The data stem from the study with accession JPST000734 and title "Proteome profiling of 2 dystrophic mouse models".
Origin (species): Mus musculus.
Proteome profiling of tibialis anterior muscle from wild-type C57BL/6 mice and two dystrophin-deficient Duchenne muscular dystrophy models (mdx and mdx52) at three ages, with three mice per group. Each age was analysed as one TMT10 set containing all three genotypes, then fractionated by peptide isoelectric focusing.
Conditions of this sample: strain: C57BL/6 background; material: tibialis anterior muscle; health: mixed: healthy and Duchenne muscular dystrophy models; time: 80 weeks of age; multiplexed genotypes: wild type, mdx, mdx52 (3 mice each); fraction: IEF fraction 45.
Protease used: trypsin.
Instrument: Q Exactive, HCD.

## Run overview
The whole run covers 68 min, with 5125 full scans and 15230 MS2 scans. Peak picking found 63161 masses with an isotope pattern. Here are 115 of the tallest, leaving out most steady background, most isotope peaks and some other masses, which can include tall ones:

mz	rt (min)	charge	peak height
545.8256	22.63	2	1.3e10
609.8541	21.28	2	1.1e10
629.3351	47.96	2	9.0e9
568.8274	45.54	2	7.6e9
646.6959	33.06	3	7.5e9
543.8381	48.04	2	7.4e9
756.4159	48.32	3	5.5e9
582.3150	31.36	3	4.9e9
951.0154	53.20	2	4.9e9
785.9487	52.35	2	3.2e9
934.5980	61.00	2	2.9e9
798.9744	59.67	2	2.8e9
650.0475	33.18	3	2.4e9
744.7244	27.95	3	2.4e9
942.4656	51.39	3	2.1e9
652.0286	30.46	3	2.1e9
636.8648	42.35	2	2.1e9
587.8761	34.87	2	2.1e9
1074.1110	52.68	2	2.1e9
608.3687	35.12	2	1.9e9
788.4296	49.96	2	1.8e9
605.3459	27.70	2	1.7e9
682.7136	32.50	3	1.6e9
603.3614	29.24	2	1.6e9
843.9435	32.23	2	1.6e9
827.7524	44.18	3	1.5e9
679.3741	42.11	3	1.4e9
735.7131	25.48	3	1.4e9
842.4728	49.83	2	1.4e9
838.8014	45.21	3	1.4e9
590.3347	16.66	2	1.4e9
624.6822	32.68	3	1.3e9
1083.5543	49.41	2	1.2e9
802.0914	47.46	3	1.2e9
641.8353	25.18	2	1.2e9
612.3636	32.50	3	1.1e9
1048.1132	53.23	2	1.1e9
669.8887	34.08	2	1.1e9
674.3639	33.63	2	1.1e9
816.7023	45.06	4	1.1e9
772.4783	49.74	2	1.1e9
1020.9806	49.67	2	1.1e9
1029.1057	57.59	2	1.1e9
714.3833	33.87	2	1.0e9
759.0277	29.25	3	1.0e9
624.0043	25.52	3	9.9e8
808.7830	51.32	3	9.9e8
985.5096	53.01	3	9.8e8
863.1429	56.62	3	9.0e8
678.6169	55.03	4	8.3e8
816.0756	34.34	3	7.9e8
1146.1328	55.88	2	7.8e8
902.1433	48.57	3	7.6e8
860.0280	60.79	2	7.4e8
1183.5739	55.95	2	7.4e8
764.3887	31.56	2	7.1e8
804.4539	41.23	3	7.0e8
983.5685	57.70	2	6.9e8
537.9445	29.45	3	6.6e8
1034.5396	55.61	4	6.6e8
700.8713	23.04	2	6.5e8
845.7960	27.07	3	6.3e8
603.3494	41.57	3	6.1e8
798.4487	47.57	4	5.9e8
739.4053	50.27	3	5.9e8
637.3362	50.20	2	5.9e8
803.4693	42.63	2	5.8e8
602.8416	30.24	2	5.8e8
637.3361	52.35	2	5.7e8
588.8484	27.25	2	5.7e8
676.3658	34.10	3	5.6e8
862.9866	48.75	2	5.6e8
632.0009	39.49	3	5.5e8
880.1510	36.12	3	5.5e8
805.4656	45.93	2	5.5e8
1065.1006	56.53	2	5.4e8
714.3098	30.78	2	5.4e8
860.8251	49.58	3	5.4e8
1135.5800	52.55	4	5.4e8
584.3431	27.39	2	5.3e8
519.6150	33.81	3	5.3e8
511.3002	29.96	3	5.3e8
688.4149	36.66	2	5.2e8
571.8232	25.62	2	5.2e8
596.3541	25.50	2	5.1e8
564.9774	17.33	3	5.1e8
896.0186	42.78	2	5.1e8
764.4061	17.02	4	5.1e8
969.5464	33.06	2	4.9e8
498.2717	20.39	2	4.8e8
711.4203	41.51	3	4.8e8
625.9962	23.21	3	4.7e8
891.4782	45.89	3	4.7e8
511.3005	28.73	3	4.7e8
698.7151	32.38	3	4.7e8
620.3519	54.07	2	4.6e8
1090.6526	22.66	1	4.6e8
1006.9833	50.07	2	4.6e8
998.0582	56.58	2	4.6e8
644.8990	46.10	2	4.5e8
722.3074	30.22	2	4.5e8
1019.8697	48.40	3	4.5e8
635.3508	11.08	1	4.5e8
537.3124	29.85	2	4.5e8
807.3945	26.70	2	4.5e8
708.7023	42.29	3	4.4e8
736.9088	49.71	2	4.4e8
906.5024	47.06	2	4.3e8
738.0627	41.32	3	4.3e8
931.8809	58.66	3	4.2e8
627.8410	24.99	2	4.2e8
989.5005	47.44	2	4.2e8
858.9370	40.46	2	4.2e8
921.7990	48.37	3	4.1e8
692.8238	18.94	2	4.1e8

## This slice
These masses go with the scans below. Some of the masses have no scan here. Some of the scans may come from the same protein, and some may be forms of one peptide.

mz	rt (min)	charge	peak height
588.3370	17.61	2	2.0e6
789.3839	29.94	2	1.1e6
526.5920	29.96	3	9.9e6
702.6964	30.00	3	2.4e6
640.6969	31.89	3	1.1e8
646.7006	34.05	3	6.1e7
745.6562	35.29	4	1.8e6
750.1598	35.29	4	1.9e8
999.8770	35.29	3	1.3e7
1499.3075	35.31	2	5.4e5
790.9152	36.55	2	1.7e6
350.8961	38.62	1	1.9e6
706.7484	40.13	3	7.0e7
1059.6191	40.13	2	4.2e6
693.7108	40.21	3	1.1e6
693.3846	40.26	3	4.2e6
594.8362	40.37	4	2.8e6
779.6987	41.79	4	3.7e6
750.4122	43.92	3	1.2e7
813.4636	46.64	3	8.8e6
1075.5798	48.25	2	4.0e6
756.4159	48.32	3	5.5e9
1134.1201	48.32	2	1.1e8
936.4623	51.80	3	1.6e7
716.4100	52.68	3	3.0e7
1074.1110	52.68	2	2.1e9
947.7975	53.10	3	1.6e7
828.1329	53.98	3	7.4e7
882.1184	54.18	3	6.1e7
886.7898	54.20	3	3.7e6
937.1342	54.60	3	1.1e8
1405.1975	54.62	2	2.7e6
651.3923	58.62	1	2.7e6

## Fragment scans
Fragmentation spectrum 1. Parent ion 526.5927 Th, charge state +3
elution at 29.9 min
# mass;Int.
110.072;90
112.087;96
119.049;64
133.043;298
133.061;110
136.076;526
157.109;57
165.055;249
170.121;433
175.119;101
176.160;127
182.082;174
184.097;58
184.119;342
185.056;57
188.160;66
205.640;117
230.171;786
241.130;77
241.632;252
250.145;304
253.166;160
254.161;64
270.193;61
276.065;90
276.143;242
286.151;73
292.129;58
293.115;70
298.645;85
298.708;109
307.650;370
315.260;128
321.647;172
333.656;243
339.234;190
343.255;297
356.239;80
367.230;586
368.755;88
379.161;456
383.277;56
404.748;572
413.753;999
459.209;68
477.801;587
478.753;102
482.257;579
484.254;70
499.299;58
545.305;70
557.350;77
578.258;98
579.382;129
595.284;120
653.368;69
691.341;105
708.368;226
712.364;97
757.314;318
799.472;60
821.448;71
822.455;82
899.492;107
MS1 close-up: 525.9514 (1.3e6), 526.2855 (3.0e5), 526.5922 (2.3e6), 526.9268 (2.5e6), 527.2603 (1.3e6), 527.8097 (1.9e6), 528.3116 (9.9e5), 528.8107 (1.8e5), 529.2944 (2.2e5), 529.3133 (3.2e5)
Peak labels:
- y1 +Y, 182.082
- y4 +REQ, 595.284
- y5 +L, 708.368
- y6 +L, 821.448
- b1 +(tmt)-H, 367.230
- b1++, 184.119
- b2 +D, 482.257
- b2++, 241.632
- b3++ +C(cam), 321.647
- b4 +D, 757.314
- b4++, 379.161
- y2-H2O, 292.129
- y2-NH3, 293.115
- y4-NH3, 578.258
- y5-NH3, 691.341
- a1, 339.234
- internal LLR, 383.277
- H immonium, 110.072
- R-NH3 immonium, 112.087
- C(cam) immonium, 133.043
- Y immonium, 136.076
- intact tag, 230.171
Matches: {"(tmt)-HDC(cam)DLLREQY": "high"}
Source protein: Myosin-4 (Myh4, Q5SX39) (or a close relative)

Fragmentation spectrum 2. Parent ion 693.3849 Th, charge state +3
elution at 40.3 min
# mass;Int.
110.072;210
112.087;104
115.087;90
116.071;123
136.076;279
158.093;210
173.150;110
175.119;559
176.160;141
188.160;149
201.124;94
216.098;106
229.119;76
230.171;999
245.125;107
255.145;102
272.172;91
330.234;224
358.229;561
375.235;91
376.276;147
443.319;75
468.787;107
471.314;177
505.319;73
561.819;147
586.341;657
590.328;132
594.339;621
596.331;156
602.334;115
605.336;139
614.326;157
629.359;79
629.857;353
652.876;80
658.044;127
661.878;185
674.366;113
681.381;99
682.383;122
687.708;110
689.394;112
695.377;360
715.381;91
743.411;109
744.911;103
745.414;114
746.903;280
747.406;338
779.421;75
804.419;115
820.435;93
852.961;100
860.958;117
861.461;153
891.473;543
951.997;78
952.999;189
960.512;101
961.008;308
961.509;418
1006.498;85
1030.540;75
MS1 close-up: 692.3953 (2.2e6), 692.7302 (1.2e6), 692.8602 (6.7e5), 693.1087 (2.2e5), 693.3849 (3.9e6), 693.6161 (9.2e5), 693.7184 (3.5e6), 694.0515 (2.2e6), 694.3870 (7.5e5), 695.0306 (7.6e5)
Peak labels:
- y1 +R, 175.119
- y3 +LS, 375.235
- y5 +SQ, 590.328
- y6 +V, 689.394
- y7 +M, 820.435
- y8 +A, 891.473
- y9 +D, 1006.498
- y10++ +K(tmt), 682.383
- y11++ +E, 746.903
- y12++ +D, 804.419
- y13++ +L, 860.958
- b1 +(tmt)-Q, 358.229
- b2 +L, 471.314
- b3 +D, 586.341
- b4 +E, 715.381
- b6++ +K(tmt)D, 594.339
- b7++ +A, 629.857
- b8++ +M, 695.377
- b9++ +V, 744.911
- y1-NH3, 158.093
- y2-NH3, 245.125
- b10-H2O++, 779.421
- a1, 330.234
- a2, 443.319
- precursor-NH3+++, 687.708
- internal LS, 201.124
- internal SQ, 216.098
- internal LD, 229.119
- internal DEK(tmt), 602.334
- R-NH3 immonium, 112.087
- intact tag, 230.171
- b9++ 13C, 745.414
- y11++ 13C, 747.406
- y13++ 13C, 861.461
Matches: {"(tmt)-QLDEK(tmt)DAMVSQLSR": "high"}
Source protein: Myosin-4 (Myh4, Q5SX39)

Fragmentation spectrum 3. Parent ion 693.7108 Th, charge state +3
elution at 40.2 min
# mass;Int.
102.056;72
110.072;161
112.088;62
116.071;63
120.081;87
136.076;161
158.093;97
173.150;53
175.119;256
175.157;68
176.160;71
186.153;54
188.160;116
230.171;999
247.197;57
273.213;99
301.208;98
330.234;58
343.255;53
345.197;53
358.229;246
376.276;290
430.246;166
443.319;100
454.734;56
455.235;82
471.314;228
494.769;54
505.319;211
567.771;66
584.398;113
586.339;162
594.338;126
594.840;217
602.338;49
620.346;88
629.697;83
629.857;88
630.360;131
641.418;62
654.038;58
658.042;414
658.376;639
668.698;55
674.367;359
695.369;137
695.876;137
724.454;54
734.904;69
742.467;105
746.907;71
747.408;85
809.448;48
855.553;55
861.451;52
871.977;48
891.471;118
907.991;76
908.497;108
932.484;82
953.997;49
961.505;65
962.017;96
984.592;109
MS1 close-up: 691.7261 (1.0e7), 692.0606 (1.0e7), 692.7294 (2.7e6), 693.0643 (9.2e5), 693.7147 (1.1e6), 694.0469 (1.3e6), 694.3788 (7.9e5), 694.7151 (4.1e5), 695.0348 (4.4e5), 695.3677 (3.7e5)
Peak labels: no ion series assigned
Matches: unidentified

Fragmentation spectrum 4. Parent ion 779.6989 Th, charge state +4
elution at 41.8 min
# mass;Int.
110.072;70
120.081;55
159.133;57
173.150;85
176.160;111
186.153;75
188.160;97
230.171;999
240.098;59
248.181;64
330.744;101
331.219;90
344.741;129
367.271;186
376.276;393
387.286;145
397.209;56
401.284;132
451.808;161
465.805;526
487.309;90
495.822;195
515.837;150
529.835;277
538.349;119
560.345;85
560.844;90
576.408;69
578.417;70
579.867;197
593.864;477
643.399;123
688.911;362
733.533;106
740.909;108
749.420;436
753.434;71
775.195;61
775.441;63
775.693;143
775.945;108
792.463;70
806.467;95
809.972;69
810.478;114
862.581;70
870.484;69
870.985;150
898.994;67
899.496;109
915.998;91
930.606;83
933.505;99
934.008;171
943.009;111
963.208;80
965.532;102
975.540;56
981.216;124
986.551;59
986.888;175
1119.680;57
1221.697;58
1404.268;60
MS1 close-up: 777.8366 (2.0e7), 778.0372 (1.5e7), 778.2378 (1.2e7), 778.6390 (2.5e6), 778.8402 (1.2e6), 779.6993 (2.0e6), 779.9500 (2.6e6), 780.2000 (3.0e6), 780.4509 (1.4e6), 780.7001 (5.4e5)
Peak labels:
- y1 +K(tmt), 376.276
- y2 +K(tmt), 733.533
- y2++, 367.271
- y3 +E, 862.581
- y4++ +Q, 495.822
- y5 +E, 1119.680
- y5++, 560.345
- y8++ +GSL, 688.911
- y9++ +E, 753.434
- y10++ +L, 809.972
- y12++ +D(-h2o)D, 915.998
- y13++ +V, 965.532
- b1 +(tmt)-T, 331.219
- b2++ +K(tmt), 344.741
- b3++ +L, 401.284
- b4 +E, 930.606
- b4++, 465.805
- b5++ +Q, 529.835
- b6++ +Q, 593.864
- b7++ +V, 643.399
- b9++ +D(-h2o)D, 749.420
- b11++ +LE, 870.484
- b12++ +G, 898.994
- y4-NH3++, 487.309
- b9-NH3++, 740.909
- b13-H2O++, 933.505
- precursor-H2O++++, 775.195
- precursor-NH3++++, 775.441
- intact tag, 230.171
- y5++ 13C, 560.844
- precursor-NH3++++ 13C, 775.693
- precursor-NH3++++ 13C2, 775.945
- y10++ 13C, 810.478
- b12++ 13C, 899.496
- b13-H2O++ 13C, 934.008
Matches: {"(tmt)-TK(tmt)LEQQVD(-h2o)DLEGSLEQEK(tmt)K(tmt)": "low", "(tmt)-TK(tmt)LEQQVDD(-h2o)LEGSLEQEK(tmt)K(tmt)": "low"}
Positional isomers that this scan does not fully resolve.
Source protein: Myosin-4 (Myh4, Q5SX39) (or a close relative)

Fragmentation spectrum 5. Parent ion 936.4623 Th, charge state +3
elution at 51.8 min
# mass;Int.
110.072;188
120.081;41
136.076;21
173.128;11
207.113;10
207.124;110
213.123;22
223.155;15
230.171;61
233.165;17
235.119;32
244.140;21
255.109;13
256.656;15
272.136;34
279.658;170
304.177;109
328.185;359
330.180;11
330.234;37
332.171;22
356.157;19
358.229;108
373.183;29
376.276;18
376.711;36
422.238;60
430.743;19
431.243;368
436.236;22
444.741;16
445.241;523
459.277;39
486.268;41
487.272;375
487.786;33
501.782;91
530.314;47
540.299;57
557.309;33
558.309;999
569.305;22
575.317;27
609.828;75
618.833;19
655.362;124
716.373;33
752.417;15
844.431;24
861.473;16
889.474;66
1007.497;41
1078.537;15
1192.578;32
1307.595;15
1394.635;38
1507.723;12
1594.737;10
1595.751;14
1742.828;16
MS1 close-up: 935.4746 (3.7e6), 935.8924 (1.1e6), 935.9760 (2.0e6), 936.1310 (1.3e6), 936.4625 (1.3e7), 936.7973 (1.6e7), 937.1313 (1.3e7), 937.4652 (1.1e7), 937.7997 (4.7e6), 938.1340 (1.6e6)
Peak labels:
- y2 +D(-h2o)R, 272.136
- y3 +T, 373.183
- y4 +L, 486.268
- b1 +(tmt)-Q, 358.229
- b2 +E, 487.272
- b3 +A, 558.309
- b4 +P, 655.362
- b5 +P, 752.417
- b6 +H, 889.474
- b6++, 445.241
- b7++ +I, 501.782
- b8++ +F, 575.317
- b9++ +S, 618.833
- y2-NH3, 255.109
- y3-NH3, 356.157
- y5-CH4SO, 569.305
- y6-CH4SO, 716.373
- y7-CH4SO, 844.431
- y8-CH4SO, 1007.497
- y9-CH4SO, 1078.537
- y10-CH4SO, 1192.578
- y11-CH4SO, 1307.595
- y12-CH4SO, 1394.635
- y13-CH4SO, 1507.723
- b3-H2O, 540.299
- b6-H2O++, 436.236
- b9-H2O++, 609.828
- a1, 330.234
- a2, 459.277
- a3, 530.314
- a6, 861.473
- internal PH-CO, 207.124
- internal PH, 235.119
- internal PPH, 332.171
- H immonium, 110.072
- F immonium, 120.081
- Y immonium, 136.076
- intact tag, 230.171
Matches: {"(tmt)-QEAPPHIFSISDNAYQFM(ox)LTD(-h2o)R": "fairly high"}
Source protein: Myosin-4 (Myh4, Q5SX39) (or a close relative)

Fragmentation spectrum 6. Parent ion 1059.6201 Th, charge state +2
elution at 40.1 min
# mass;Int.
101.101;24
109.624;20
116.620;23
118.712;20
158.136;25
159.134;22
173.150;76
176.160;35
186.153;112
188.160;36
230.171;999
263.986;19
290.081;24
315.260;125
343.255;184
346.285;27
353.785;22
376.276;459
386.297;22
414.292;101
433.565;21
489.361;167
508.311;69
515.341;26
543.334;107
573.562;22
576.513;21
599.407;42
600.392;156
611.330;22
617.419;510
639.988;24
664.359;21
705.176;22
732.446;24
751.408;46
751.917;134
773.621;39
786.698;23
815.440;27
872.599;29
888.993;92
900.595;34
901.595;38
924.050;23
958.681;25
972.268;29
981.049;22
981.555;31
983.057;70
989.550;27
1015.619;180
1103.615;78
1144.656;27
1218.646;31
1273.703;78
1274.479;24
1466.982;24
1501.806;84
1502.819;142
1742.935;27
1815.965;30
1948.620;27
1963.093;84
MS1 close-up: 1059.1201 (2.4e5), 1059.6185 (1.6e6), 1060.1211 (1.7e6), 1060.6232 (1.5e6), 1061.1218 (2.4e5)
Peak labels:
- y1 +K(tmt), 376.276
- y2 +L, 489.361
- y3 +Q, 617.419
- y4 +D, 732.446
- y7 +EEI, 1103.615
- y8 +D, 1218.646
- b1 +(tmt)-I, 343.255
- b2 +A, 414.292
- b3 +E, 543.334
- b4 +K(tmt), 900.595
- b5 +D, 1015.619
- b6 +E, 1144.656
- b7 +E, 1273.703
- b9 +ID, 1501.806
- b9++, 751.408
- b10++ +Q, 815.440
- y3-H2O, 599.407
- y3-NH3, 600.392
- a1, 315.260
- a2, 386.297
- a3, 515.341
- a4, 872.599
- intact tag, 230.171
- b4 13C, 901.595
- b9 13C, 1502.819
Matches: {"(tmt)-IAEK(tmt)DEEIDQLK(tmt)": "high"}
Source protein: Myosin-4 (Myh4, Q5SX39) (or a close relative)

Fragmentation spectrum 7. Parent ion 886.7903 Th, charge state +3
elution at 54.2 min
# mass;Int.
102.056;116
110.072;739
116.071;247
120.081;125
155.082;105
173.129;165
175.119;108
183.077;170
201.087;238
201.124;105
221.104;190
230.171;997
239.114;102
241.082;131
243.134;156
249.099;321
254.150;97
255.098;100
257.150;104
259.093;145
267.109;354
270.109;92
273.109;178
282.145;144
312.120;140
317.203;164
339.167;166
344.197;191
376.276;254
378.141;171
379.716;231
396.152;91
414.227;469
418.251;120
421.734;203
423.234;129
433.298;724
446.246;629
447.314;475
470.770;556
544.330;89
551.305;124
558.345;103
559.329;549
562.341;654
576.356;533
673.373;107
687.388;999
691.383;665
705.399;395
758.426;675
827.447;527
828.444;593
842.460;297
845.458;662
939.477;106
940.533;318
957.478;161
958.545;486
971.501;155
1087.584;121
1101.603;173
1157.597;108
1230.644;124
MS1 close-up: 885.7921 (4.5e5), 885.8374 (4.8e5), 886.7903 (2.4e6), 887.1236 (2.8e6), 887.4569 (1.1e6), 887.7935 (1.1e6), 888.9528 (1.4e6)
Peak labels:
- y1 +K(tmt), 376.276
- y2 +G, 433.298
- y3 +E, 562.341
- y4 +E, 691.383
- y5 +H, 828.444
- y6 +E, 957.478
- y8 +SL, 1157.597
- b1 +(tmt)-S, 317.203
- b2 +E, 446.246
- b3 +L, 559.329
- b4 +Q, 687.388
- b5 +A, 758.426
- b6 +S, 845.458
- b7 +L, 958.545
- b8 +E(me), 1101.603
- b9 +E, 1230.644
- y3-H2O, 544.330
- y4-H2O, 673.373
- y6-H2O, 939.477
- b6-H2O, 827.447
- b7-H2O, 940.533
- a2, 418.251
- internal SL-CO, 173.129
- internal EA-H2O, 183.077
- internal EA, 201.087
- internal SL, 201.124
- internal EH-CO, 239.114
- internal EE-H2O, 241.082
- internal EL, 243.134
- internal EH-H2O, 249.099
- internal E(me)E-H2O, 255.098
- internal LE(me), 257.150
- internal EE, 259.093
- internal EH, 267.109
- internal E(me)E, 273.109
- internal EHE-H2O, 378.141
- internal EHE, 396.152
- E immonium, 102.056
- H immonium, 110.072
- intact tag, 230.171
Matches: {"(tmt)-SELQASLE(me)EAEASLEHEEGK(tmt)": "medium", "(tmt)-SELQASLEE(me)AEASLEHEEGK(tmt)": "very low"}
Positional isomers that this scan does not fully resolve.
Source protein: Myosin-4 (Myh4, Q5SX39)

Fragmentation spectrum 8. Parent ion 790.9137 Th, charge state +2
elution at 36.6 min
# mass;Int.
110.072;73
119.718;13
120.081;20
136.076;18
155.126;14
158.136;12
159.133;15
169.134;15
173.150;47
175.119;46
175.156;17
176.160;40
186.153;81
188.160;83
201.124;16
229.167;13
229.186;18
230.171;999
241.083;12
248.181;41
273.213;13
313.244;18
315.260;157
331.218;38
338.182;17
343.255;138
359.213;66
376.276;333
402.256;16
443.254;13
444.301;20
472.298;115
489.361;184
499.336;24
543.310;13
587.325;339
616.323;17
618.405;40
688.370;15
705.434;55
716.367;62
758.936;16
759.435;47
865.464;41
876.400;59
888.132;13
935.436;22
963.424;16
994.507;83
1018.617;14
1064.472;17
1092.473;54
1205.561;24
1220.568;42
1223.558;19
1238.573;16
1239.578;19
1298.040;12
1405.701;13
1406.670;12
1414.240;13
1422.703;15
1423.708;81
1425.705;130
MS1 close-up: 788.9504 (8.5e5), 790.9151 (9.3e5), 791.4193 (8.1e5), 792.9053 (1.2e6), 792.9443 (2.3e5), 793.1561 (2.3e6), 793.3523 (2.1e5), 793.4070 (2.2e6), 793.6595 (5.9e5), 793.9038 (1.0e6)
Peak labels:
- y1 +K(tmt), 376.276
- y2 +L, 489.361
- y3 +E, 618.405
- y4 +S, 705.434
- y5 +C(cam), 865.464
- y6 +E, 994.507
- y8 +ED, 1238.573
- b1 +(tmt)-L, 343.255
- b2 +E, 472.298
- b3 +D, 587.325
- b4 +E, 716.367
- b5 +C(cam), 876.400
- b6 +S, 963.424
- b7 +E, 1092.473
- b8 +L, 1205.561
- y8-H2O, 1220.568
- a1, 315.260
- a2, 444.301
- a4, 688.370
- a6, 935.436
- a7, 1064.472
- intact tag, 230.171
- y8 13C, 1239.578
Matches: {"(tmt)-LEDEC(cam)SELK(tmt)": "high"}
Source protein: Myosin-4 (Myh4, Q5SX39) (or a close relative)

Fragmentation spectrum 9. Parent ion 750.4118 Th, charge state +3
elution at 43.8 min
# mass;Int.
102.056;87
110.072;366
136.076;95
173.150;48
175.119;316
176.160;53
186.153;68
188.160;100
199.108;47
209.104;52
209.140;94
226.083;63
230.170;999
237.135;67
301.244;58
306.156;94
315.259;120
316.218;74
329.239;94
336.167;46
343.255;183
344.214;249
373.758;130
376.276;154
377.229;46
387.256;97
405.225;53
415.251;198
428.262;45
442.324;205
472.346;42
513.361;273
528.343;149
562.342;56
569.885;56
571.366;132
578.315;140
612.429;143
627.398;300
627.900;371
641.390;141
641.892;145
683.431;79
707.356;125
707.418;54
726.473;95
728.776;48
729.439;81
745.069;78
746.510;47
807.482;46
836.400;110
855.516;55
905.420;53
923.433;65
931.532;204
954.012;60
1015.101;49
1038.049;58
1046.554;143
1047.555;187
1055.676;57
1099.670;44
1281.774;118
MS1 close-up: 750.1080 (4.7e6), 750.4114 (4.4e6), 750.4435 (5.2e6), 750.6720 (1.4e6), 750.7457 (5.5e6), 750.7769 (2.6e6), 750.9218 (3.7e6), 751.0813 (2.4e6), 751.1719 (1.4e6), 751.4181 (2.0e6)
Peak labels:
- y1 +R, 175.119
- y4 +TLK(tmt), 746.510
- y4++, 373.758
- y10++, 707.418
- b1 +(tmt)-N, 344.214
- b2 +A, 415.251
- b3 +Y, 578.315
- b4 +E, 707.356
- b5 +E, 836.400
- b6 +S, 923.433
- b14++, 1038.049
- y7-NH3, 1099.670
- b6-H2O, 905.420
- a1, 316.218
- a2, 387.256
- E immonium, 102.056
- Y immonium, 136.076
- intact tag, 230.170
Matches: {"(tmt)-NAYEESLD(-h2o)QLETLK(tmt)R": "fairly high"}
Source protein: Myosin-4 (Myh4, Q5SX39) (or a close relative)

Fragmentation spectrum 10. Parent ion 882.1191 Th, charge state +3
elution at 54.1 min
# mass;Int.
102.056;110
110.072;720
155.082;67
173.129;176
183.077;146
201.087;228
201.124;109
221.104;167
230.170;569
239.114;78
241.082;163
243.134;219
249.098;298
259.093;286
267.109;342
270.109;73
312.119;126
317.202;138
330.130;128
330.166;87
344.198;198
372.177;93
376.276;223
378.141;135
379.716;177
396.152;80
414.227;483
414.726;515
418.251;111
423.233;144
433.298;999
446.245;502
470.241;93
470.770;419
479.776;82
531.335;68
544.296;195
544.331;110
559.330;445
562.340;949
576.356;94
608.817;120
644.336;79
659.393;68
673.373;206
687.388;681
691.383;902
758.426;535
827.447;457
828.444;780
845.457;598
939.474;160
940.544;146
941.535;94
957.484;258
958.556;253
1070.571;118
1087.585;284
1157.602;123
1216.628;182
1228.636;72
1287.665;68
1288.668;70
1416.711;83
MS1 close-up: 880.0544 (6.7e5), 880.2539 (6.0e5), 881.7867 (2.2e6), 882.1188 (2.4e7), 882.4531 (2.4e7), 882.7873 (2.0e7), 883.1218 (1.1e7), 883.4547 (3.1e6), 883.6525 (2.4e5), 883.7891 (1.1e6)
Peak labels:
- y1 +K(tmt), 376.276
- y2 +G, 433.298
- y3 +E, 562.340
- y4 +E, 691.383
- y5 +H, 828.444
- y5++, 414.726
- y6 +E, 957.484
- y7 +L, 1070.571
- y8 +S, 1157.602
- y9 +A, 1228.636
- b1 +(tmt)-S, 317.202
- b2 +E, 446.245
- b3 +L, 559.330
- b4 +Q, 687.388
- b5 +A, 758.426
- b6 +S, 845.457
- b8 +LE, 1087.585
- b9 +E, 1216.628
- b10 +A, 1287.665
- b11 +E, 1416.711
- y3-H2O, 544.331
- y4-H2O, 673.373
- y6-H2O, 939.474
- y6-H2O++, 470.241
- b6-H2O, 827.447
- a2, 418.251
- a3, 531.335
- a4, 659.393
- internal SL-CO, 173.129
- internal EA-H2O, 183.077
- internal EA, 201.087
- internal SL, 201.124
- internal EH-CO, 239.114
- internal EE-H2O, 241.082
- internal EL, 243.134
- internal EH-H2O, 249.098
- internal EE, 259.093
- internal EH, 267.109
- internal EEA-H2O, 312.119
- internal EEA, 330.130
- internal SLE, 330.166
- internal LEE, 372.177
- internal EHE-H2O, 378.141
- internal EHE, 396.152
- E immonium, 102.056
- H immonium, 110.072
- intact tag, 230.170
- b10 13C, 1288.668
Matches: {"(tmt)-SELQASLEEAEASLEHEEGK(tmt)": "high"}
Source protein: Myosin-4 (Myh4, Q5SX39)

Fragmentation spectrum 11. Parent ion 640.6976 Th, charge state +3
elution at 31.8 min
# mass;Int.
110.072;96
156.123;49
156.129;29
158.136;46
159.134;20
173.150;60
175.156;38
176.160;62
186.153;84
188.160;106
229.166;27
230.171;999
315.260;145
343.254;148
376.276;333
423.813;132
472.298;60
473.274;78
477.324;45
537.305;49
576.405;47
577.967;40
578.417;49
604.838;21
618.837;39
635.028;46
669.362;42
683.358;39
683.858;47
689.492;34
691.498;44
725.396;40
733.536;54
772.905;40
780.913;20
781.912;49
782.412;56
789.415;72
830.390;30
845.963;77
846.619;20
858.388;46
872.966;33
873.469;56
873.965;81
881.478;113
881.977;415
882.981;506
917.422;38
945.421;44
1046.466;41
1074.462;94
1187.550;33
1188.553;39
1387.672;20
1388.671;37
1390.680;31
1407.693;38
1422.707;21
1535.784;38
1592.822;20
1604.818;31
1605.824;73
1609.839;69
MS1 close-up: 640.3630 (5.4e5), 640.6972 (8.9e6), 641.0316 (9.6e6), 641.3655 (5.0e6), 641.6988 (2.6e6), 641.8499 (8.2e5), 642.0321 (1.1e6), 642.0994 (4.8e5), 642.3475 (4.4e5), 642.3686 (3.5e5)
Compared with scan 8, this peptide measures about 339.26 Da heavier. Recurring here: that scan's b1, b2 and y1.
Peak labels:
- y1 +K(tmt), 376.276
- y2 +K(tmt), 733.536
- y3 +L, 846.619
- y3++, 423.813
- y9++, 789.415
- b1 +(tmt)-L, 343.254
- b2 +E, 472.298
- b5 +D(-h2o)EC(cam), 858.388
- b6 +S, 945.421
- b7 +E, 1074.462
- b8 +L, 1187.550
- b9++ +K(tmt), 772.905
- a1, 315.260
- a5, 830.390
- a6, 917.422
- a7, 1046.466
- intact tag, 230.171
- b8 13C, 1188.553
Matches: {"(tmt)-LED(-h2o)EC(cam)SELK(tmt)K(tmt)": "medium", "(tmt)-LEDE(-h2o)C(cam)SELK(tmt)K(tmt)": "very low"}
Positional isomers that this scan does not fully resolve.
Source protein: Myosin-4 (Myh4, Q5SX39) (or a close relative)

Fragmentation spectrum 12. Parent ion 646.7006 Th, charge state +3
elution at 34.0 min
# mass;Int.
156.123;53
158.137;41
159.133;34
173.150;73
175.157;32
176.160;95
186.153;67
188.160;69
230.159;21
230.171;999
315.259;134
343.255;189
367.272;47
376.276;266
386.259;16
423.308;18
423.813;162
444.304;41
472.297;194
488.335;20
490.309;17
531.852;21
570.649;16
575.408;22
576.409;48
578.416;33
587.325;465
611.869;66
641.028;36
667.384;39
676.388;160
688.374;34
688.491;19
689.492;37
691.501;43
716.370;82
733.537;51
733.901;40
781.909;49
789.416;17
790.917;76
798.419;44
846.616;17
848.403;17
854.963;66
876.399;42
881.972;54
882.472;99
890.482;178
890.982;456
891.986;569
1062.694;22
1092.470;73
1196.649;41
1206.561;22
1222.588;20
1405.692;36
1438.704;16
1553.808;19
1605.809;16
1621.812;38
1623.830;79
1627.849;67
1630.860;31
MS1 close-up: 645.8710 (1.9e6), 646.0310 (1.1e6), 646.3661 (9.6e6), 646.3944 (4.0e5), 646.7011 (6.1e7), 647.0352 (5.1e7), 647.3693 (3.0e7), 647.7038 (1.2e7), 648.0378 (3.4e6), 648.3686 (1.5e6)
Against scan 8, the neutral mass is about 357.27 Da heavier. Shared peaks include that scan's b1, b2, b3, b4, b5, b7 and y1. Shifted by that mass: that scan's y2 to 846.616 (y3 here), y4 to 1062.694 (y5 here).
Peak labels:
- y1 +K(tmt), 376.276
- y2 +K(tmt), 733.537
- y2++, 367.272
- y3 +L, 846.616
- y3++, 423.813
- y4++ +E, 488.335
- y5 +S, 1062.694
- y5++, 531.852
- y6++ +C(cam), 611.869
- y7++ +E, 676.388
- y8++ +D, 733.901
- y9++ +E, 798.419
- b1 +(tmt)-L, 343.255
- b2 +E, 472.297
- b3 +D, 587.325
- b4 +E, 716.370
- b5 +C(cam), 876.399
- b7 +SE, 1092.470
- b9++ +LK(tmt), 781.909
- y7-H2O++, 667.384
- y9-H2O++, 789.416
- a1, 315.259
- a2, 444.304
- a4, 688.374
- a5, 848.403
- precursor-NH3+++, 641.028
- intact tag, 230.171
Matches: {"(tmt)-LEDEC(cam)SELK(tmt)K(tmt)": "high"}
Source protein: Myosin-4 (Myh4, Q5SX39) (or a close relative)

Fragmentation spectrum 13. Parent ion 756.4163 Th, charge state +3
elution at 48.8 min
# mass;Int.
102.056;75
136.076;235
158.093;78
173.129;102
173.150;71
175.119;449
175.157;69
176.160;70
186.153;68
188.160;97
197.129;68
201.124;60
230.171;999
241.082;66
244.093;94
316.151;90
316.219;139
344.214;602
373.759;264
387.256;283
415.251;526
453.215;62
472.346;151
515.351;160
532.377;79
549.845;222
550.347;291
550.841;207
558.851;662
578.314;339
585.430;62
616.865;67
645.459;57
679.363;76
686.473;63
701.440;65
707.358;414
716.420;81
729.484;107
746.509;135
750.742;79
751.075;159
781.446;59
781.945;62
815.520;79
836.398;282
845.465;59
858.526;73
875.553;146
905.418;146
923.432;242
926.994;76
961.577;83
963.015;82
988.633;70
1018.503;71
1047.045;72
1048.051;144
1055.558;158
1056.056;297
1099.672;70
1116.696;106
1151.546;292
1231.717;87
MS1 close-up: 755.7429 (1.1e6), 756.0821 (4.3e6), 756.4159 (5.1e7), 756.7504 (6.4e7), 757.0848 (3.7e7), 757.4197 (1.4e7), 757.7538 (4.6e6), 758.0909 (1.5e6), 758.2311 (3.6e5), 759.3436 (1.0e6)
Against scan 9, this peptide measures about 18.01 Da heavier. The peaks in common include that scan's b2, b3, b4, b5, b6, y1, y4 and y4++. Shifted by that mass, divided by the ion's charge: that scan's y10++ to 716.420.
Peak labels:
- y1 +R, 175.119
- y2 +K(tmt), 532.377
- y3 +L, 645.459
- y4 +T, 746.509
- y4++, 373.759
- y5 +E, 875.553
- y6 +L, 988.633
- y7 +Q, 1116.696
- y7++, 558.851
- y8 +D, 1231.717
- y10++ +SL, 716.420
- y12++ +EE, 845.465
- y13++ +Y, 926.994
- b1 +(tmt)-N, 344.214
- b2 +A, 415.251
- b3 +Y, 578.314
- b4 +E, 707.358
- b5 +E, 836.398
- b6 +S, 923.432
- b8 +LD, 1151.546
- y1-NH3, 158.093
- y2-NH3, 515.351
- y4-NH3, 729.484
- y5-NH3, 858.526
- y7-NH3, 1099.672
- y7-H2O++, 549.845
- b6-H2O, 905.418
- b7-H2O, 1018.503
- a1, 316.219
- a2, 387.256
- a4, 679.363
- precursor-NH3+++, 750.742
- internal SL-CO, 173.129
- internal SL, 201.124
- internal DQ, 244.093
- internal SLD, 316.151
- internal ETLK(tmt), 701.440
- E immonium, 102.056
- Y immonium, 136.076
- intact tag, 230.171
- y7-H2O++ 13C, 550.347
- precursor-NH3+++ 13C, 751.075
Matches: {"(tmt)-NAYEESLDQLETLK(tmt)R": "high"}
Source protein: Myosin-4 (Myh4, Q5SX39) (or a close relative)

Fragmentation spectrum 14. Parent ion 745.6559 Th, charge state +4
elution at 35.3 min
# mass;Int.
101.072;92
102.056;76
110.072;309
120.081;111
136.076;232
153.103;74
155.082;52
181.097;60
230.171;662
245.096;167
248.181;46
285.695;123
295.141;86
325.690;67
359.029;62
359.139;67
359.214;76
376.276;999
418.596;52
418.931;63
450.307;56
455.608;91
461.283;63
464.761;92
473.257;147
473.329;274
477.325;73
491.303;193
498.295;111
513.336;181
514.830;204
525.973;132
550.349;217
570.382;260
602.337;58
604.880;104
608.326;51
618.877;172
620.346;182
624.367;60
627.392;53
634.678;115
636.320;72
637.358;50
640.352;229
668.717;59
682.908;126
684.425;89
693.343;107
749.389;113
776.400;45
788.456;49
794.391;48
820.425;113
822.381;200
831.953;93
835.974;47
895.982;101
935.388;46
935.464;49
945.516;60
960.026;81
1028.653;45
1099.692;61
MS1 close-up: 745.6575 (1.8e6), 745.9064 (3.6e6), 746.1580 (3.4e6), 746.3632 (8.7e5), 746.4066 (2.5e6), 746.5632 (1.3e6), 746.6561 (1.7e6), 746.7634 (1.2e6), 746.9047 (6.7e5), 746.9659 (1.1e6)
Peak labels:
- y1 +K(tmt), 376.276
- y2 +D, 491.303
- y3 +E, 620.346
- y4 +E, 749.389
- y5 +A, 820.425
- b4++, 450.307
- b5 +E, 1028.653
- b5++, 514.830
- b6 +A, 1099.692
- b6++, 550.349
- b7++ +H, 618.877
- b8++ +Q, 682.908
- b8+++, 455.608
- b9+++ +Q, 498.295
- b10++ +T(-h2o), 788.456
- b10+++, 525.973
- b13++ +LDD, 960.026
- b13+++, 640.352
- y3-H2O, 602.337
- Q immonium, 101.072
- E immonium, 102.056
- H immonium, 110.072
- intact tag, 230.171
Matches: {"(tmt)-K(tmt)ALQEAHQQT(-h2o)LDDLQAEEDK(tmt)": "low", "(tmt)-K(tmt)ALQEAHQQTLD(-h2o)DLQAEEDK(tmt)": "very low", "(tmt)-K(tmt)ALQEAHQQTLDD(-h2o)LQAEEDK(tmt)": "very low"}
Positional isomers that this scan does not fully resolve.
Source protein: Myosin-4 (Myh4, Q5SX39) (or a close relative)

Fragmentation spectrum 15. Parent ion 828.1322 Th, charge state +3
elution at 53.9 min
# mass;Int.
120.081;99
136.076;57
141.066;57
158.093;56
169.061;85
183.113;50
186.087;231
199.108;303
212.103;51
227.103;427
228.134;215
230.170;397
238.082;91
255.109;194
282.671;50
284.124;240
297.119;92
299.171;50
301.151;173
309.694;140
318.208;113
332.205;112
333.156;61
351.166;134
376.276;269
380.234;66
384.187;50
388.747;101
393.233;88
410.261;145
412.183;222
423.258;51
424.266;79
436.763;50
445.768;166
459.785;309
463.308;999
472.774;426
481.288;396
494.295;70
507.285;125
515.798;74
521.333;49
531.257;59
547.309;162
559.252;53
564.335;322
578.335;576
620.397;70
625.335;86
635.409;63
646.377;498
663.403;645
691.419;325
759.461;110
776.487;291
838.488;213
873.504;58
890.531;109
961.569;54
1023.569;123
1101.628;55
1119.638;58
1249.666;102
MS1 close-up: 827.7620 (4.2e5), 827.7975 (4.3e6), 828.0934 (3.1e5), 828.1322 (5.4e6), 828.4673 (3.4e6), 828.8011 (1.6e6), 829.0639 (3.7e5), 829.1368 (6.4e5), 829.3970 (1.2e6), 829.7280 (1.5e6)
Peak labels:
- y1 +K(tmt), 376.276
- y2 +S, 463.308
- y3 +D, 578.335
- y4 +I, 691.419
- y5 +F, 838.488
- y7 +GQ, 1023.569
- y9 +PE, 1249.666
- y9++, 625.335
- b1 +(tmt)-Y, 393.233
- b5, 890.531
- b5++, 445.768
- b6 +A, 961.569
- b6++, 481.288
- b8 +SA, 1119.638
- b5-NH3, 873.504
- b5-H2O++, 436.763
- b6-NH3++, 472.774
- b7-H2O++, 515.798
- b8-H2O, 1101.628
- internal PEG, 284.124
- internal GQF, 333.156
- internal PEGQ, 412.183
- internal PEGQF, 559.252
- F immonium, 120.081
- Y immonium, 136.076
- intact tag, 230.170
Matches: {"(tmt)-YRILN(deam)ASAIPEGQFIDSK(tmt) picked at isotope +1": "fairly high"}
Source protein: a variant or close relative of Myosin-4 (Myh4, Q5SX39)

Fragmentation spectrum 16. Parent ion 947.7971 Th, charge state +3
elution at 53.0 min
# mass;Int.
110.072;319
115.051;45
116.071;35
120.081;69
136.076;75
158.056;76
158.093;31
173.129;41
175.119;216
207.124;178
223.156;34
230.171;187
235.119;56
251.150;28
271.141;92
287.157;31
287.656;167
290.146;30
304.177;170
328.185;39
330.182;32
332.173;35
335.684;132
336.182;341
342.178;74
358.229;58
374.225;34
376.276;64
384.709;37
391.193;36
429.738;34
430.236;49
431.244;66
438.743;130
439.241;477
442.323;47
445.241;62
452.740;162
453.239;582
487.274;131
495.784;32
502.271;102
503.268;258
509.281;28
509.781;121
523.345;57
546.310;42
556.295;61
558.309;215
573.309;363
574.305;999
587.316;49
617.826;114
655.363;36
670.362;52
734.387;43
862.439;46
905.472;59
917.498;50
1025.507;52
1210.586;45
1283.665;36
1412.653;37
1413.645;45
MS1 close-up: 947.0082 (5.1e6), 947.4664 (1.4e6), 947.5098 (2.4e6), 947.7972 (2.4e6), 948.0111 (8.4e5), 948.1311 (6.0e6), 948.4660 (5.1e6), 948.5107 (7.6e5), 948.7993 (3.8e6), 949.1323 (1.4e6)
Peak labels:
- y1 +R, 175.119
- y2 +D, 290.146
- y3 +T, 391.193
- b1 +(tmt)-Q, 358.229
- b2 +E, 487.274
- b3 +A, 558.309
- b4 +P, 655.363
- b6 +P(ox)H, 905.472
- b6++, 453.239
- b7++ +I, 509.781
- y1-NH3, 158.093
- y5-CH4SO, 587.316
- y6-CH4SO, 734.387
- y7-CH4SO, 862.439
- y8-CH4SO, 1025.507
- y10-CH4SO, 1210.586
- y12-CH4SO, 1412.653
- b8-H2O++, 574.305
- b9-H2O++, 617.826
- internal HI-CO, 223.156
- internal HI, 251.150
- H immonium, 110.072
- F immonium, 120.081
- Y immonium, 136.076
- intact tag, 230.171
- y12-CH4SO 13C, 1413.645
Matches: {"(tmt)-QEAPP(ox)HIFSISDNAYQFM(ox)LTDR": "very low"}
Source protein: Myosin-4 (Myh4, Q5SX39) (or a close relative), if the peptide is right

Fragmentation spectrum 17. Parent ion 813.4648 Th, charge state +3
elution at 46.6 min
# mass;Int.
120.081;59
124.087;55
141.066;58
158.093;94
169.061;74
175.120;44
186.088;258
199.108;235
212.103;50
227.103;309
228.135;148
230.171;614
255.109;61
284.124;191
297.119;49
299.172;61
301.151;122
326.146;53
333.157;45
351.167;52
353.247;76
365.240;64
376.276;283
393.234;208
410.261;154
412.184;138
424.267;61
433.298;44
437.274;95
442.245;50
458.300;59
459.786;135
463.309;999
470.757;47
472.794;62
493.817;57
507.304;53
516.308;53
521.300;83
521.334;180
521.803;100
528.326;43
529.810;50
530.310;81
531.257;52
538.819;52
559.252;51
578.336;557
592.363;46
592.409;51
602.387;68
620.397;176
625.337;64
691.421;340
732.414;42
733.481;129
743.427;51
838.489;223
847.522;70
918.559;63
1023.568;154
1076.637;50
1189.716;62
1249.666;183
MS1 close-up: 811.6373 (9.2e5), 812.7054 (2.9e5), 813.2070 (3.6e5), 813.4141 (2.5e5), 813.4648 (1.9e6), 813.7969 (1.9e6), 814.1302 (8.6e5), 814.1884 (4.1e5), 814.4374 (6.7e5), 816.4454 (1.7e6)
Peak labels:
- y1 +K(tmt), 376.276
- y2 +S, 463.309
- y3 +D, 578.336
- y4 +I, 691.421
- y5 +F, 838.489
- y7 +GQ, 1023.568
- y9 +PE, 1249.666
- y9++, 625.337
- b2 +YK(tmt), 521.334
- b3 +V, 620.397
- b4 +L, 733.481
- b5 +N, 847.522
- b5++, 424.267
- b6 +A, 918.559
- b6++, 459.786
- b8 +SA, 1076.637
- b8++, 538.819
- b9 +I, 1189.716
- b3-H2O, 602.387
- b8-H2O++, 529.810
- b8-NH3++, 530.310
- a3, 592.409
- internal NA-CO, 158.093
- internal NA, 186.088
- internal PE-CO, 199.108
- internal PE, 227.103
- internal LN, 228.135
- internal PEG, 284.124
- internal LNA, 299.172
- internal GQF, 333.157
- internal PEGQ, 412.184
- internal PEGQF, 559.252
- F immonium, 120.081
- intact tag, 230.171
Matches: {"YK(tmt)VLNASAIPEGQFIDSK(tmt)": "high"}
Source protein: Myosin-4 (Myh4, Q5SX39) (or a close relative)

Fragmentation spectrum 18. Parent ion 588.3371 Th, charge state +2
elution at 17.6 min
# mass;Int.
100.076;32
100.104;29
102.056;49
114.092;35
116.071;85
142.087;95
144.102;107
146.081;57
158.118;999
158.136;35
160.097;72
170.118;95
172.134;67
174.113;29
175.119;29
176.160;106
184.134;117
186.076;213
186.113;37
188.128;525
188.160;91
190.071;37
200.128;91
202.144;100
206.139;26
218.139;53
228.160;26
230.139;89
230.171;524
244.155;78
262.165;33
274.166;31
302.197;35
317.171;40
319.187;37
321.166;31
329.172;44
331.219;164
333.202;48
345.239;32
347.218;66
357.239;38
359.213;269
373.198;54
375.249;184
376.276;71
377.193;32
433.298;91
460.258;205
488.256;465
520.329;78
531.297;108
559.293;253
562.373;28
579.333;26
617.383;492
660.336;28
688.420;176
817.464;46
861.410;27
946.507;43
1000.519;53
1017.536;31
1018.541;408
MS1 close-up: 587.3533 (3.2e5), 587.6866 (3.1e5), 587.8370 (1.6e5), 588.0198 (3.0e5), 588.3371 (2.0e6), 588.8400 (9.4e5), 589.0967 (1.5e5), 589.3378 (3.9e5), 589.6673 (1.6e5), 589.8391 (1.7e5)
Peak labels:
- y1 +K(tmt), 376.276
- y2 +G, 433.298
- y3 +S, 520.329
- y4 +P, 617.383
- y5 +A, 688.420
- y6 +E, 817.464
- b1 +(tmt)-E, 359.213
- b2 +E, 488.256
- b3 +A, 559.293
- a1, 331.219
- a2, 460.258
- a3, 531.297
- precursor-H2O++, 579.333
- E immonium, 102.056
- intact tag, 230.171
Matches: {"(tmt)-EEAPSGK(tmt)": "high"}
Source protein: a variant or close relative of Myosin-4 (Myh4, Q5SX39)

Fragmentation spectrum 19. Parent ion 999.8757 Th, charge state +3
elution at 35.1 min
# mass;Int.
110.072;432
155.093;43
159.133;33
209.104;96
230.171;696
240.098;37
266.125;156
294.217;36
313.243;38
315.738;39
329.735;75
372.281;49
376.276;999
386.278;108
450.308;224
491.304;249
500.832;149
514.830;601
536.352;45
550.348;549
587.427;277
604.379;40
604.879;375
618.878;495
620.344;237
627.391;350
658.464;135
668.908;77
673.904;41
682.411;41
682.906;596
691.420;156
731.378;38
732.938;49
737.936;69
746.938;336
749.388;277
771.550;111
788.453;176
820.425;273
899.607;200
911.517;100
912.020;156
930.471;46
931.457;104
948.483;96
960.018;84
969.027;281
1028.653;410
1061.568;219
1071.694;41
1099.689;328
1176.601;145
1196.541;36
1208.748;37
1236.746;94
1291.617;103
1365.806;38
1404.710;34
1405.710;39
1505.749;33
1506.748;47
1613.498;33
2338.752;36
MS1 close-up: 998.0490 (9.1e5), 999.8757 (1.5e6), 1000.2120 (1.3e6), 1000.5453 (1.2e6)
Peak labels:
- y1 +K(tmt), 376.276
- y2 +D, 491.304
- y3 +E, 620.344
- y4 +E, 749.388
- y5 +A, 820.425
- y6 +Q, 948.483
- y7 +L, 1061.568
- y8 +D, 1176.601
- y9 +D, 1291.617
- y10 +L, 1404.710
- y11 +T, 1505.749
- b1 +(tmt)-K(tmt), 587.427
- b1++, 294.217
- b2 +A, 658.464
- b2++, 329.735
- b3 +L, 771.550
- b3++, 386.278
- b4 +Q, 899.607
- b4++, 450.308
- b5 +E, 1028.653
- b5++, 514.830
- b6 +A, 1099.689
- b6++, 550.348
- b7 +H, 1236.746
- b7++, 618.878
- b8++ +Q, 682.906
- b9++ +Q, 746.938
- b12++ +TLD, 911.517
- b13++ +D, 969.027
- y4-H2O, 731.378
- y6-H2O, 930.471
- y6-NH3, 931.457
- b8-H2O++, 673.904
- b9-H2O++, 737.936
- b10-H2O++, 788.453
- b13-H2O++, 960.018
- a6, 1071.694
- a7, 1208.748
- internal AH, 209.104
- internal HQ, 266.125
- H immonium, 110.072
- intact tag, 230.171
- b12++ 13C, 912.020
- y10 13C, 1405.710
- y11 13C, 1506.748
Matches: {"(tmt)-K(tmt)ALQEAHQQTLDDLQAEEDK(tmt)": "high"}
Source protein: Myosin-4 (Myh4, Q5SX39) (or a close relative)

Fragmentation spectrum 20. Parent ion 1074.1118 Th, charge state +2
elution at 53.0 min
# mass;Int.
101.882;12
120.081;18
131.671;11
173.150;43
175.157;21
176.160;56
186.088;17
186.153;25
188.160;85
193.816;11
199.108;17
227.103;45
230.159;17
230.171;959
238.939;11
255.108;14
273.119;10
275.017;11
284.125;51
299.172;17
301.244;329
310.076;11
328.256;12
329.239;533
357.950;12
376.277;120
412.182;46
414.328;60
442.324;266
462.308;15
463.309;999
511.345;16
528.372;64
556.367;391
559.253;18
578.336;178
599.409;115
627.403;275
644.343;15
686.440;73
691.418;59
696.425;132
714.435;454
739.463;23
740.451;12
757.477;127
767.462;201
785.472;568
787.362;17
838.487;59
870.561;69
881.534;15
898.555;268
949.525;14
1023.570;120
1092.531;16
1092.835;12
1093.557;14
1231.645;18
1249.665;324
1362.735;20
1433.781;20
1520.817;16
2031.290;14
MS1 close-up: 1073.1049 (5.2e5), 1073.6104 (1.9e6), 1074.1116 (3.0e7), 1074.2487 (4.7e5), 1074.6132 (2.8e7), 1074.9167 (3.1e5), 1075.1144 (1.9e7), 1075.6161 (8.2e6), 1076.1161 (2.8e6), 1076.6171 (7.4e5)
Relative to scan 17, the neutral mass is about 291.16 Da lighter. Recurring here: that scan's y1, y2, y3, y4, y5, y7 and y9. Moved by the same mass: that scan's b3 to 329.239 (b1 here), b4 to 442.324 (b2 here), b5 to 556.367 (b3 here), b6 to 627.403 (b4 here), b8 to 785.472 (b6 here).
Peak labels:
- y1 +K(tmt), 376.277
- y2 +S, 463.309
- y3 +D, 578.336
- y4 +I, 691.418
- y5 +F, 838.487
- y7 +GQ, 1023.570
- y9 +PE, 1249.665
- y11 +AI, 1433.781
- y12 +S, 1520.817
- b1 +(tmt)-V, 329.239
- b2 +L, 442.324
- b3 +N, 556.367
- b4 +A, 627.403
- b5 +S, 714.435
- b6 +A, 785.472
- b7 +I, 898.555
- y6-NH3, 949.525
- y9-H2O, 1231.645
- b5-H2O, 696.425
- b6-H2O, 767.462
- b7-NH3, 881.534
- a1, 301.244
- a2, 414.328
- a3, 528.372
- a4, 599.409
- a5, 686.440
- a6, 757.477
- a7, 870.561
- internal NA, 186.088
- internal PE-CO, 199.108
- internal PE, 227.103
- internal NAS-H2O, 255.108
- internal NAS, 273.119
- internal PEG, 284.125
- internal LNA, 299.172
- internal PEGQ, 412.182
- internal PEGQF, 559.253
- F immonium, 120.081
- intact tag, 230.171
Matches: {"(tmt)-VLNASAIPEGQFIDSK(tmt)": "high"}
Source protein: Myosin-4 (Myh4, Q5SX39) (or a close relative)

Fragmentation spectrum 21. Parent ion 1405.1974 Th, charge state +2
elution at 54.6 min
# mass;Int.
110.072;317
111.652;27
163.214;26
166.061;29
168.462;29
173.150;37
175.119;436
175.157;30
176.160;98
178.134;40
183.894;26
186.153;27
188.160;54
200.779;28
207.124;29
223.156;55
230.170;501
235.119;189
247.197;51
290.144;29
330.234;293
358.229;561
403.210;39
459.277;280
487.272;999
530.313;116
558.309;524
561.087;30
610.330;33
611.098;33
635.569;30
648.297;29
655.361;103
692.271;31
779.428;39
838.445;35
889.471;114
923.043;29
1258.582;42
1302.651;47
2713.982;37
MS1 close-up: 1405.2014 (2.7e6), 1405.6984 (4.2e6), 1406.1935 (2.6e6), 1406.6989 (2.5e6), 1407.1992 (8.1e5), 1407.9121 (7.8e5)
Relative to scan 5, the neutral mass is about 2.02 Da heavier. Shared peaks include scan 5's b1, b2, b3, b4 and b6.
Peak labels:
- y1 +R, 175.119
- y2 +D, 290.144
- y10, 1258.582
- b1 +(tmt)-Q, 358.229
- b2 +E, 487.272
- b3 +A, 558.309
- b4 +P, 655.361
- b6 +PH, 889.471
- a1, 330.234
- a2, 459.277
- a3, 530.313
- internal PH-CO, 207.124
- internal PH, 235.119
- internal APPH, 403.210
- H immonium, 110.072
- intact tag, 230.170
Matches: {"(tmt)-QEAPPHIFSISDNAYQFMLTDR": "fairly high"}
Source protein: Myosin-4 (Myh4, Q5SX39) (or a close relative)

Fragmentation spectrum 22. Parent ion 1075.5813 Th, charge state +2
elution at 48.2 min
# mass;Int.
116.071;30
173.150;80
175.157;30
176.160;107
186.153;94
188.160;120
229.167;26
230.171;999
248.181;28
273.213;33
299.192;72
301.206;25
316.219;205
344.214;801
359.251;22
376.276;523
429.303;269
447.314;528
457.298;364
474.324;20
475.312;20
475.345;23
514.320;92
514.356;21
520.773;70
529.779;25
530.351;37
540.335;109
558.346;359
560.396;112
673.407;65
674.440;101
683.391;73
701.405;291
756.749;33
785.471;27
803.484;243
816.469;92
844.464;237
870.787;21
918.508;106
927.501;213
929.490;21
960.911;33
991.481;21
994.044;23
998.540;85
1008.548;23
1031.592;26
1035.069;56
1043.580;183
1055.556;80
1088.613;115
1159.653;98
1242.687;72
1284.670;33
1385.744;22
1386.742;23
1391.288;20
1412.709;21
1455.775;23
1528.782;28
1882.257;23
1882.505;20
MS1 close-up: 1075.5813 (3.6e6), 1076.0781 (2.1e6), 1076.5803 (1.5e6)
Peak labels:
- y1 +K(tmt), 376.276
- y2 +A, 447.314
- y3 +I, 560.396
- y4 +N, 674.440
- y5 +E, 803.484
- y6 +D, 918.508
- y7 +L, 1031.592
- y8 +G, 1088.613
- y9 +A, 1159.653
- b1 +(tmt)-N, 344.214
- b2 +L, 457.298
- b3 +T, 558.346
- b4 +E(me), 701.405
- b5 +E(me), 844.464
- y1-NH3, 359.251
- y5-H2O, 785.471
- y10-CH4SO, 1242.687
- y11-CH4SO, 1385.744
- b3-H2O, 540.335
- b4-H2O, 683.391
- b6-CH4SO, 927.501
- b7-CH4SO, 998.540
- b8-CH4SO, 1055.556
- b11-CH4SO, 1412.709
- a1, 316.219
- a2, 429.303
- a3, 530.351
- a4, 673.407
- a5, 816.469
- precursor-CH4SO++, 1043.580
- intact tag, 230.171
- y11-CH4SO 13C, 1386.742
Matches: {"(tmt)-NLTE(me)E(me)M(ox)AGLDENIAK(tmt)": "fairly high"}
Source protein: Myosin-4 (Myh4, Q5SX39) (or a close relative)

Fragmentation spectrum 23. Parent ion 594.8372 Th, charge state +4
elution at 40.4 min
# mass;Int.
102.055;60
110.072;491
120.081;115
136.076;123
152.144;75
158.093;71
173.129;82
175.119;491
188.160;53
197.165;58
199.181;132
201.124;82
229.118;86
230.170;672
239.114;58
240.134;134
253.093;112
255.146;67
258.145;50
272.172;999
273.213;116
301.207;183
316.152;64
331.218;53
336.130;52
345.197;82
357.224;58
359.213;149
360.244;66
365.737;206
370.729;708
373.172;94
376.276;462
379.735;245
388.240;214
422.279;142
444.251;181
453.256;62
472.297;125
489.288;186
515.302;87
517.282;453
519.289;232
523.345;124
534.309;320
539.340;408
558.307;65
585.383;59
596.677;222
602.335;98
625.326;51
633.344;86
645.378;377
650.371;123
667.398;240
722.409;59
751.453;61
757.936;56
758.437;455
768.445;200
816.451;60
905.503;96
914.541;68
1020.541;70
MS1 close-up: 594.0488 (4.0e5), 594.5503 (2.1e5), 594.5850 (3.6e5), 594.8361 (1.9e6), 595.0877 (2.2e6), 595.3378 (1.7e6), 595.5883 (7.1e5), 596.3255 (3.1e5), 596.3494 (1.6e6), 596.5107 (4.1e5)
Peak labels:
- y1 +K(tmt), 376.276
- y2 +Y, 539.340
- y3 +Q, 667.398
- y4 +T, 768.445
- y5 +H, 905.503
- y5++, 453.256
- y6 +D, 1020.541
- b4, 645.378
- b5++ +L, 379.735
- y3-NH3, 650.371
- y5-H2O++, 444.251
- y7-H2O++, 558.307
- b5-H2O++, 370.729
- internal LGS-H2O, 240.134
- internal LGS, 258.145
- internal SID, 316.152
- internal GSID, 373.172
- E immonium, 102.055
- H immonium, 110.072
- Y immonium, 136.076
- intact tag, 230.170
Matches: {"ASEK(tmt)LLGSIDIDHTQYK(tmt)": "high"}
Source protein: Myosin-4 (Myh4, Q5SX39) (or a close relative)

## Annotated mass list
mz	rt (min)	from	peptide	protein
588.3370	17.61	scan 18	(tmt)-EEAPSGK(tmt)	a variant or close relative of Myh4
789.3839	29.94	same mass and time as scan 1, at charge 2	(tmt)-HDC(cam)DLLREQY	Myh4 (or a close relative)
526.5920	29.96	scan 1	(tmt)-HDC(cam)DLLREQY	Myh4 (or a close relative)
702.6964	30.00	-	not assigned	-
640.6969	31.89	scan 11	(tmt)-LED(-h2o)EC(cam)SELK(tmt)K(tmt) (site uncertain)	Myh4 (or a close relative)
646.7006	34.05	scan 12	(tmt)-LEDEC(cam)SELK(tmt)K(tmt)	Myh4 (or a close relative)
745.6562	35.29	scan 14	(tmt)-K(tmt)ALQEAHQQT(-h2o)LDDLQAEEDK(tmt) (site uncertain)	Myh4 (or a close relative)
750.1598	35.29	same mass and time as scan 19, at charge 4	(tmt)-K(tmt)ALQEAHQQTLDDLQAEEDK(tmt)	Myh4 (or a close relative)
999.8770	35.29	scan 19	(tmt)-K(tmt)ALQEAHQQTLDDLQAEEDK(tmt)	Myh4 (or a close relative)
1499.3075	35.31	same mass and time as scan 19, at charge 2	(tmt)-K(tmt)ALQEAHQQTLDDLQAEEDK(tmt)	Myh4 (or a close relative)
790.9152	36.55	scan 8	(tmt)-LEDEC(cam)SELK(tmt)	Myh4 (or a close relative)
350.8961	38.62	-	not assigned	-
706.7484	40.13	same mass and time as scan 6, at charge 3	(tmt)-IAEK(tmt)DEEIDQLK(tmt)	Myh4 (or a close relative)
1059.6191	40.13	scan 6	(tmt)-IAEK(tmt)DEEIDQLK(tmt)	Myh4 (or a close relative)
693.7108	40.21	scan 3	not assigned	-
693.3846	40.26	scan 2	(tmt)-QLDEK(tmt)DAMVSQLSR	Myh4
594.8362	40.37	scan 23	ASEK(tmt)LLGSIDIDHTQYK(tmt)	Myh4 (or a close relative)
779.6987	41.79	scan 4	(tmt)-TK(tmt)LEQQVD(-h2o)DLEGSLEQEK(tmt)K(tmt) (site uncertain)	Myh4 (or a close relative)
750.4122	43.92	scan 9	(tmt)-NAYEESLD(-h2o)QLETLK(tmt)R	Myh4 (or a close relative)
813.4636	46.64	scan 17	YK(tmt)VLNASAIPEGQFIDSK(tmt)	Myh4 (or a close relative)
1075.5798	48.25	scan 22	(tmt)-NLTE(me)E(me)M(ox)AGLDENIAK(tmt)	Myh4 (or a close relative)
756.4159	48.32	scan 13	(tmt)-NAYEESLDQLETLK(tmt)R	Myh4 (or a close relative)
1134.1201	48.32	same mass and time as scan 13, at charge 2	(tmt)-NAYEESLDQLETLK(tmt)R	Myh4 (or a close relative)
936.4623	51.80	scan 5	(tmt)-QEAPPHIFSISDNAYQFM(ox)LTD(-h2o)R	Myh4 (or a close relative)
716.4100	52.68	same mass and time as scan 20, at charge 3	(tmt)-VLNASAIPEGQFIDSK(tmt)	Myh4 (or a close relative)
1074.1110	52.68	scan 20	(tmt)-VLNASAIPEGQFIDSK(tmt)	Myh4 (or a close relative)
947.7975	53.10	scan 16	(tmt)-QEAPP(ox)HIFSISDNAYQFM(ox)LTDR (only a guess)	Myh4 (or a close relative), if the peptide is right
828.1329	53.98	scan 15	(tmt)-YRILN(deam)ASAIPEGQFIDSK(tmt) picked at isotope +1	a variant or close relative of Myh4
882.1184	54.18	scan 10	(tmt)-SELQASLEEAEASLEHEEGK(tmt)	Myh4
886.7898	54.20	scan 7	(tmt)-SELQASLE(me)EAEASLEHEEGK(tmt) (site uncertain)	Myh4
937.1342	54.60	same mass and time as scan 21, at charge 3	(tmt)-QEAPPHIFSISDNAYQFMLTDR	Myh4 (or a close relative)
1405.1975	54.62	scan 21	(tmt)-QEAPPHIFSISDNAYQFMLTDR	Myh4 (or a close relative)
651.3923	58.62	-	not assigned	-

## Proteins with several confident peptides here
- Scans 1, 2, 4, 5, 6, 7, 8, 9, 10, 11, 12, 13, 14, 15, 17, 18, 19, 20, 21, 22 and 23: 16 peptides of Myosin-4 (Myh4, Q5SX39) or of its close relatives. Scan 16 may belong here too.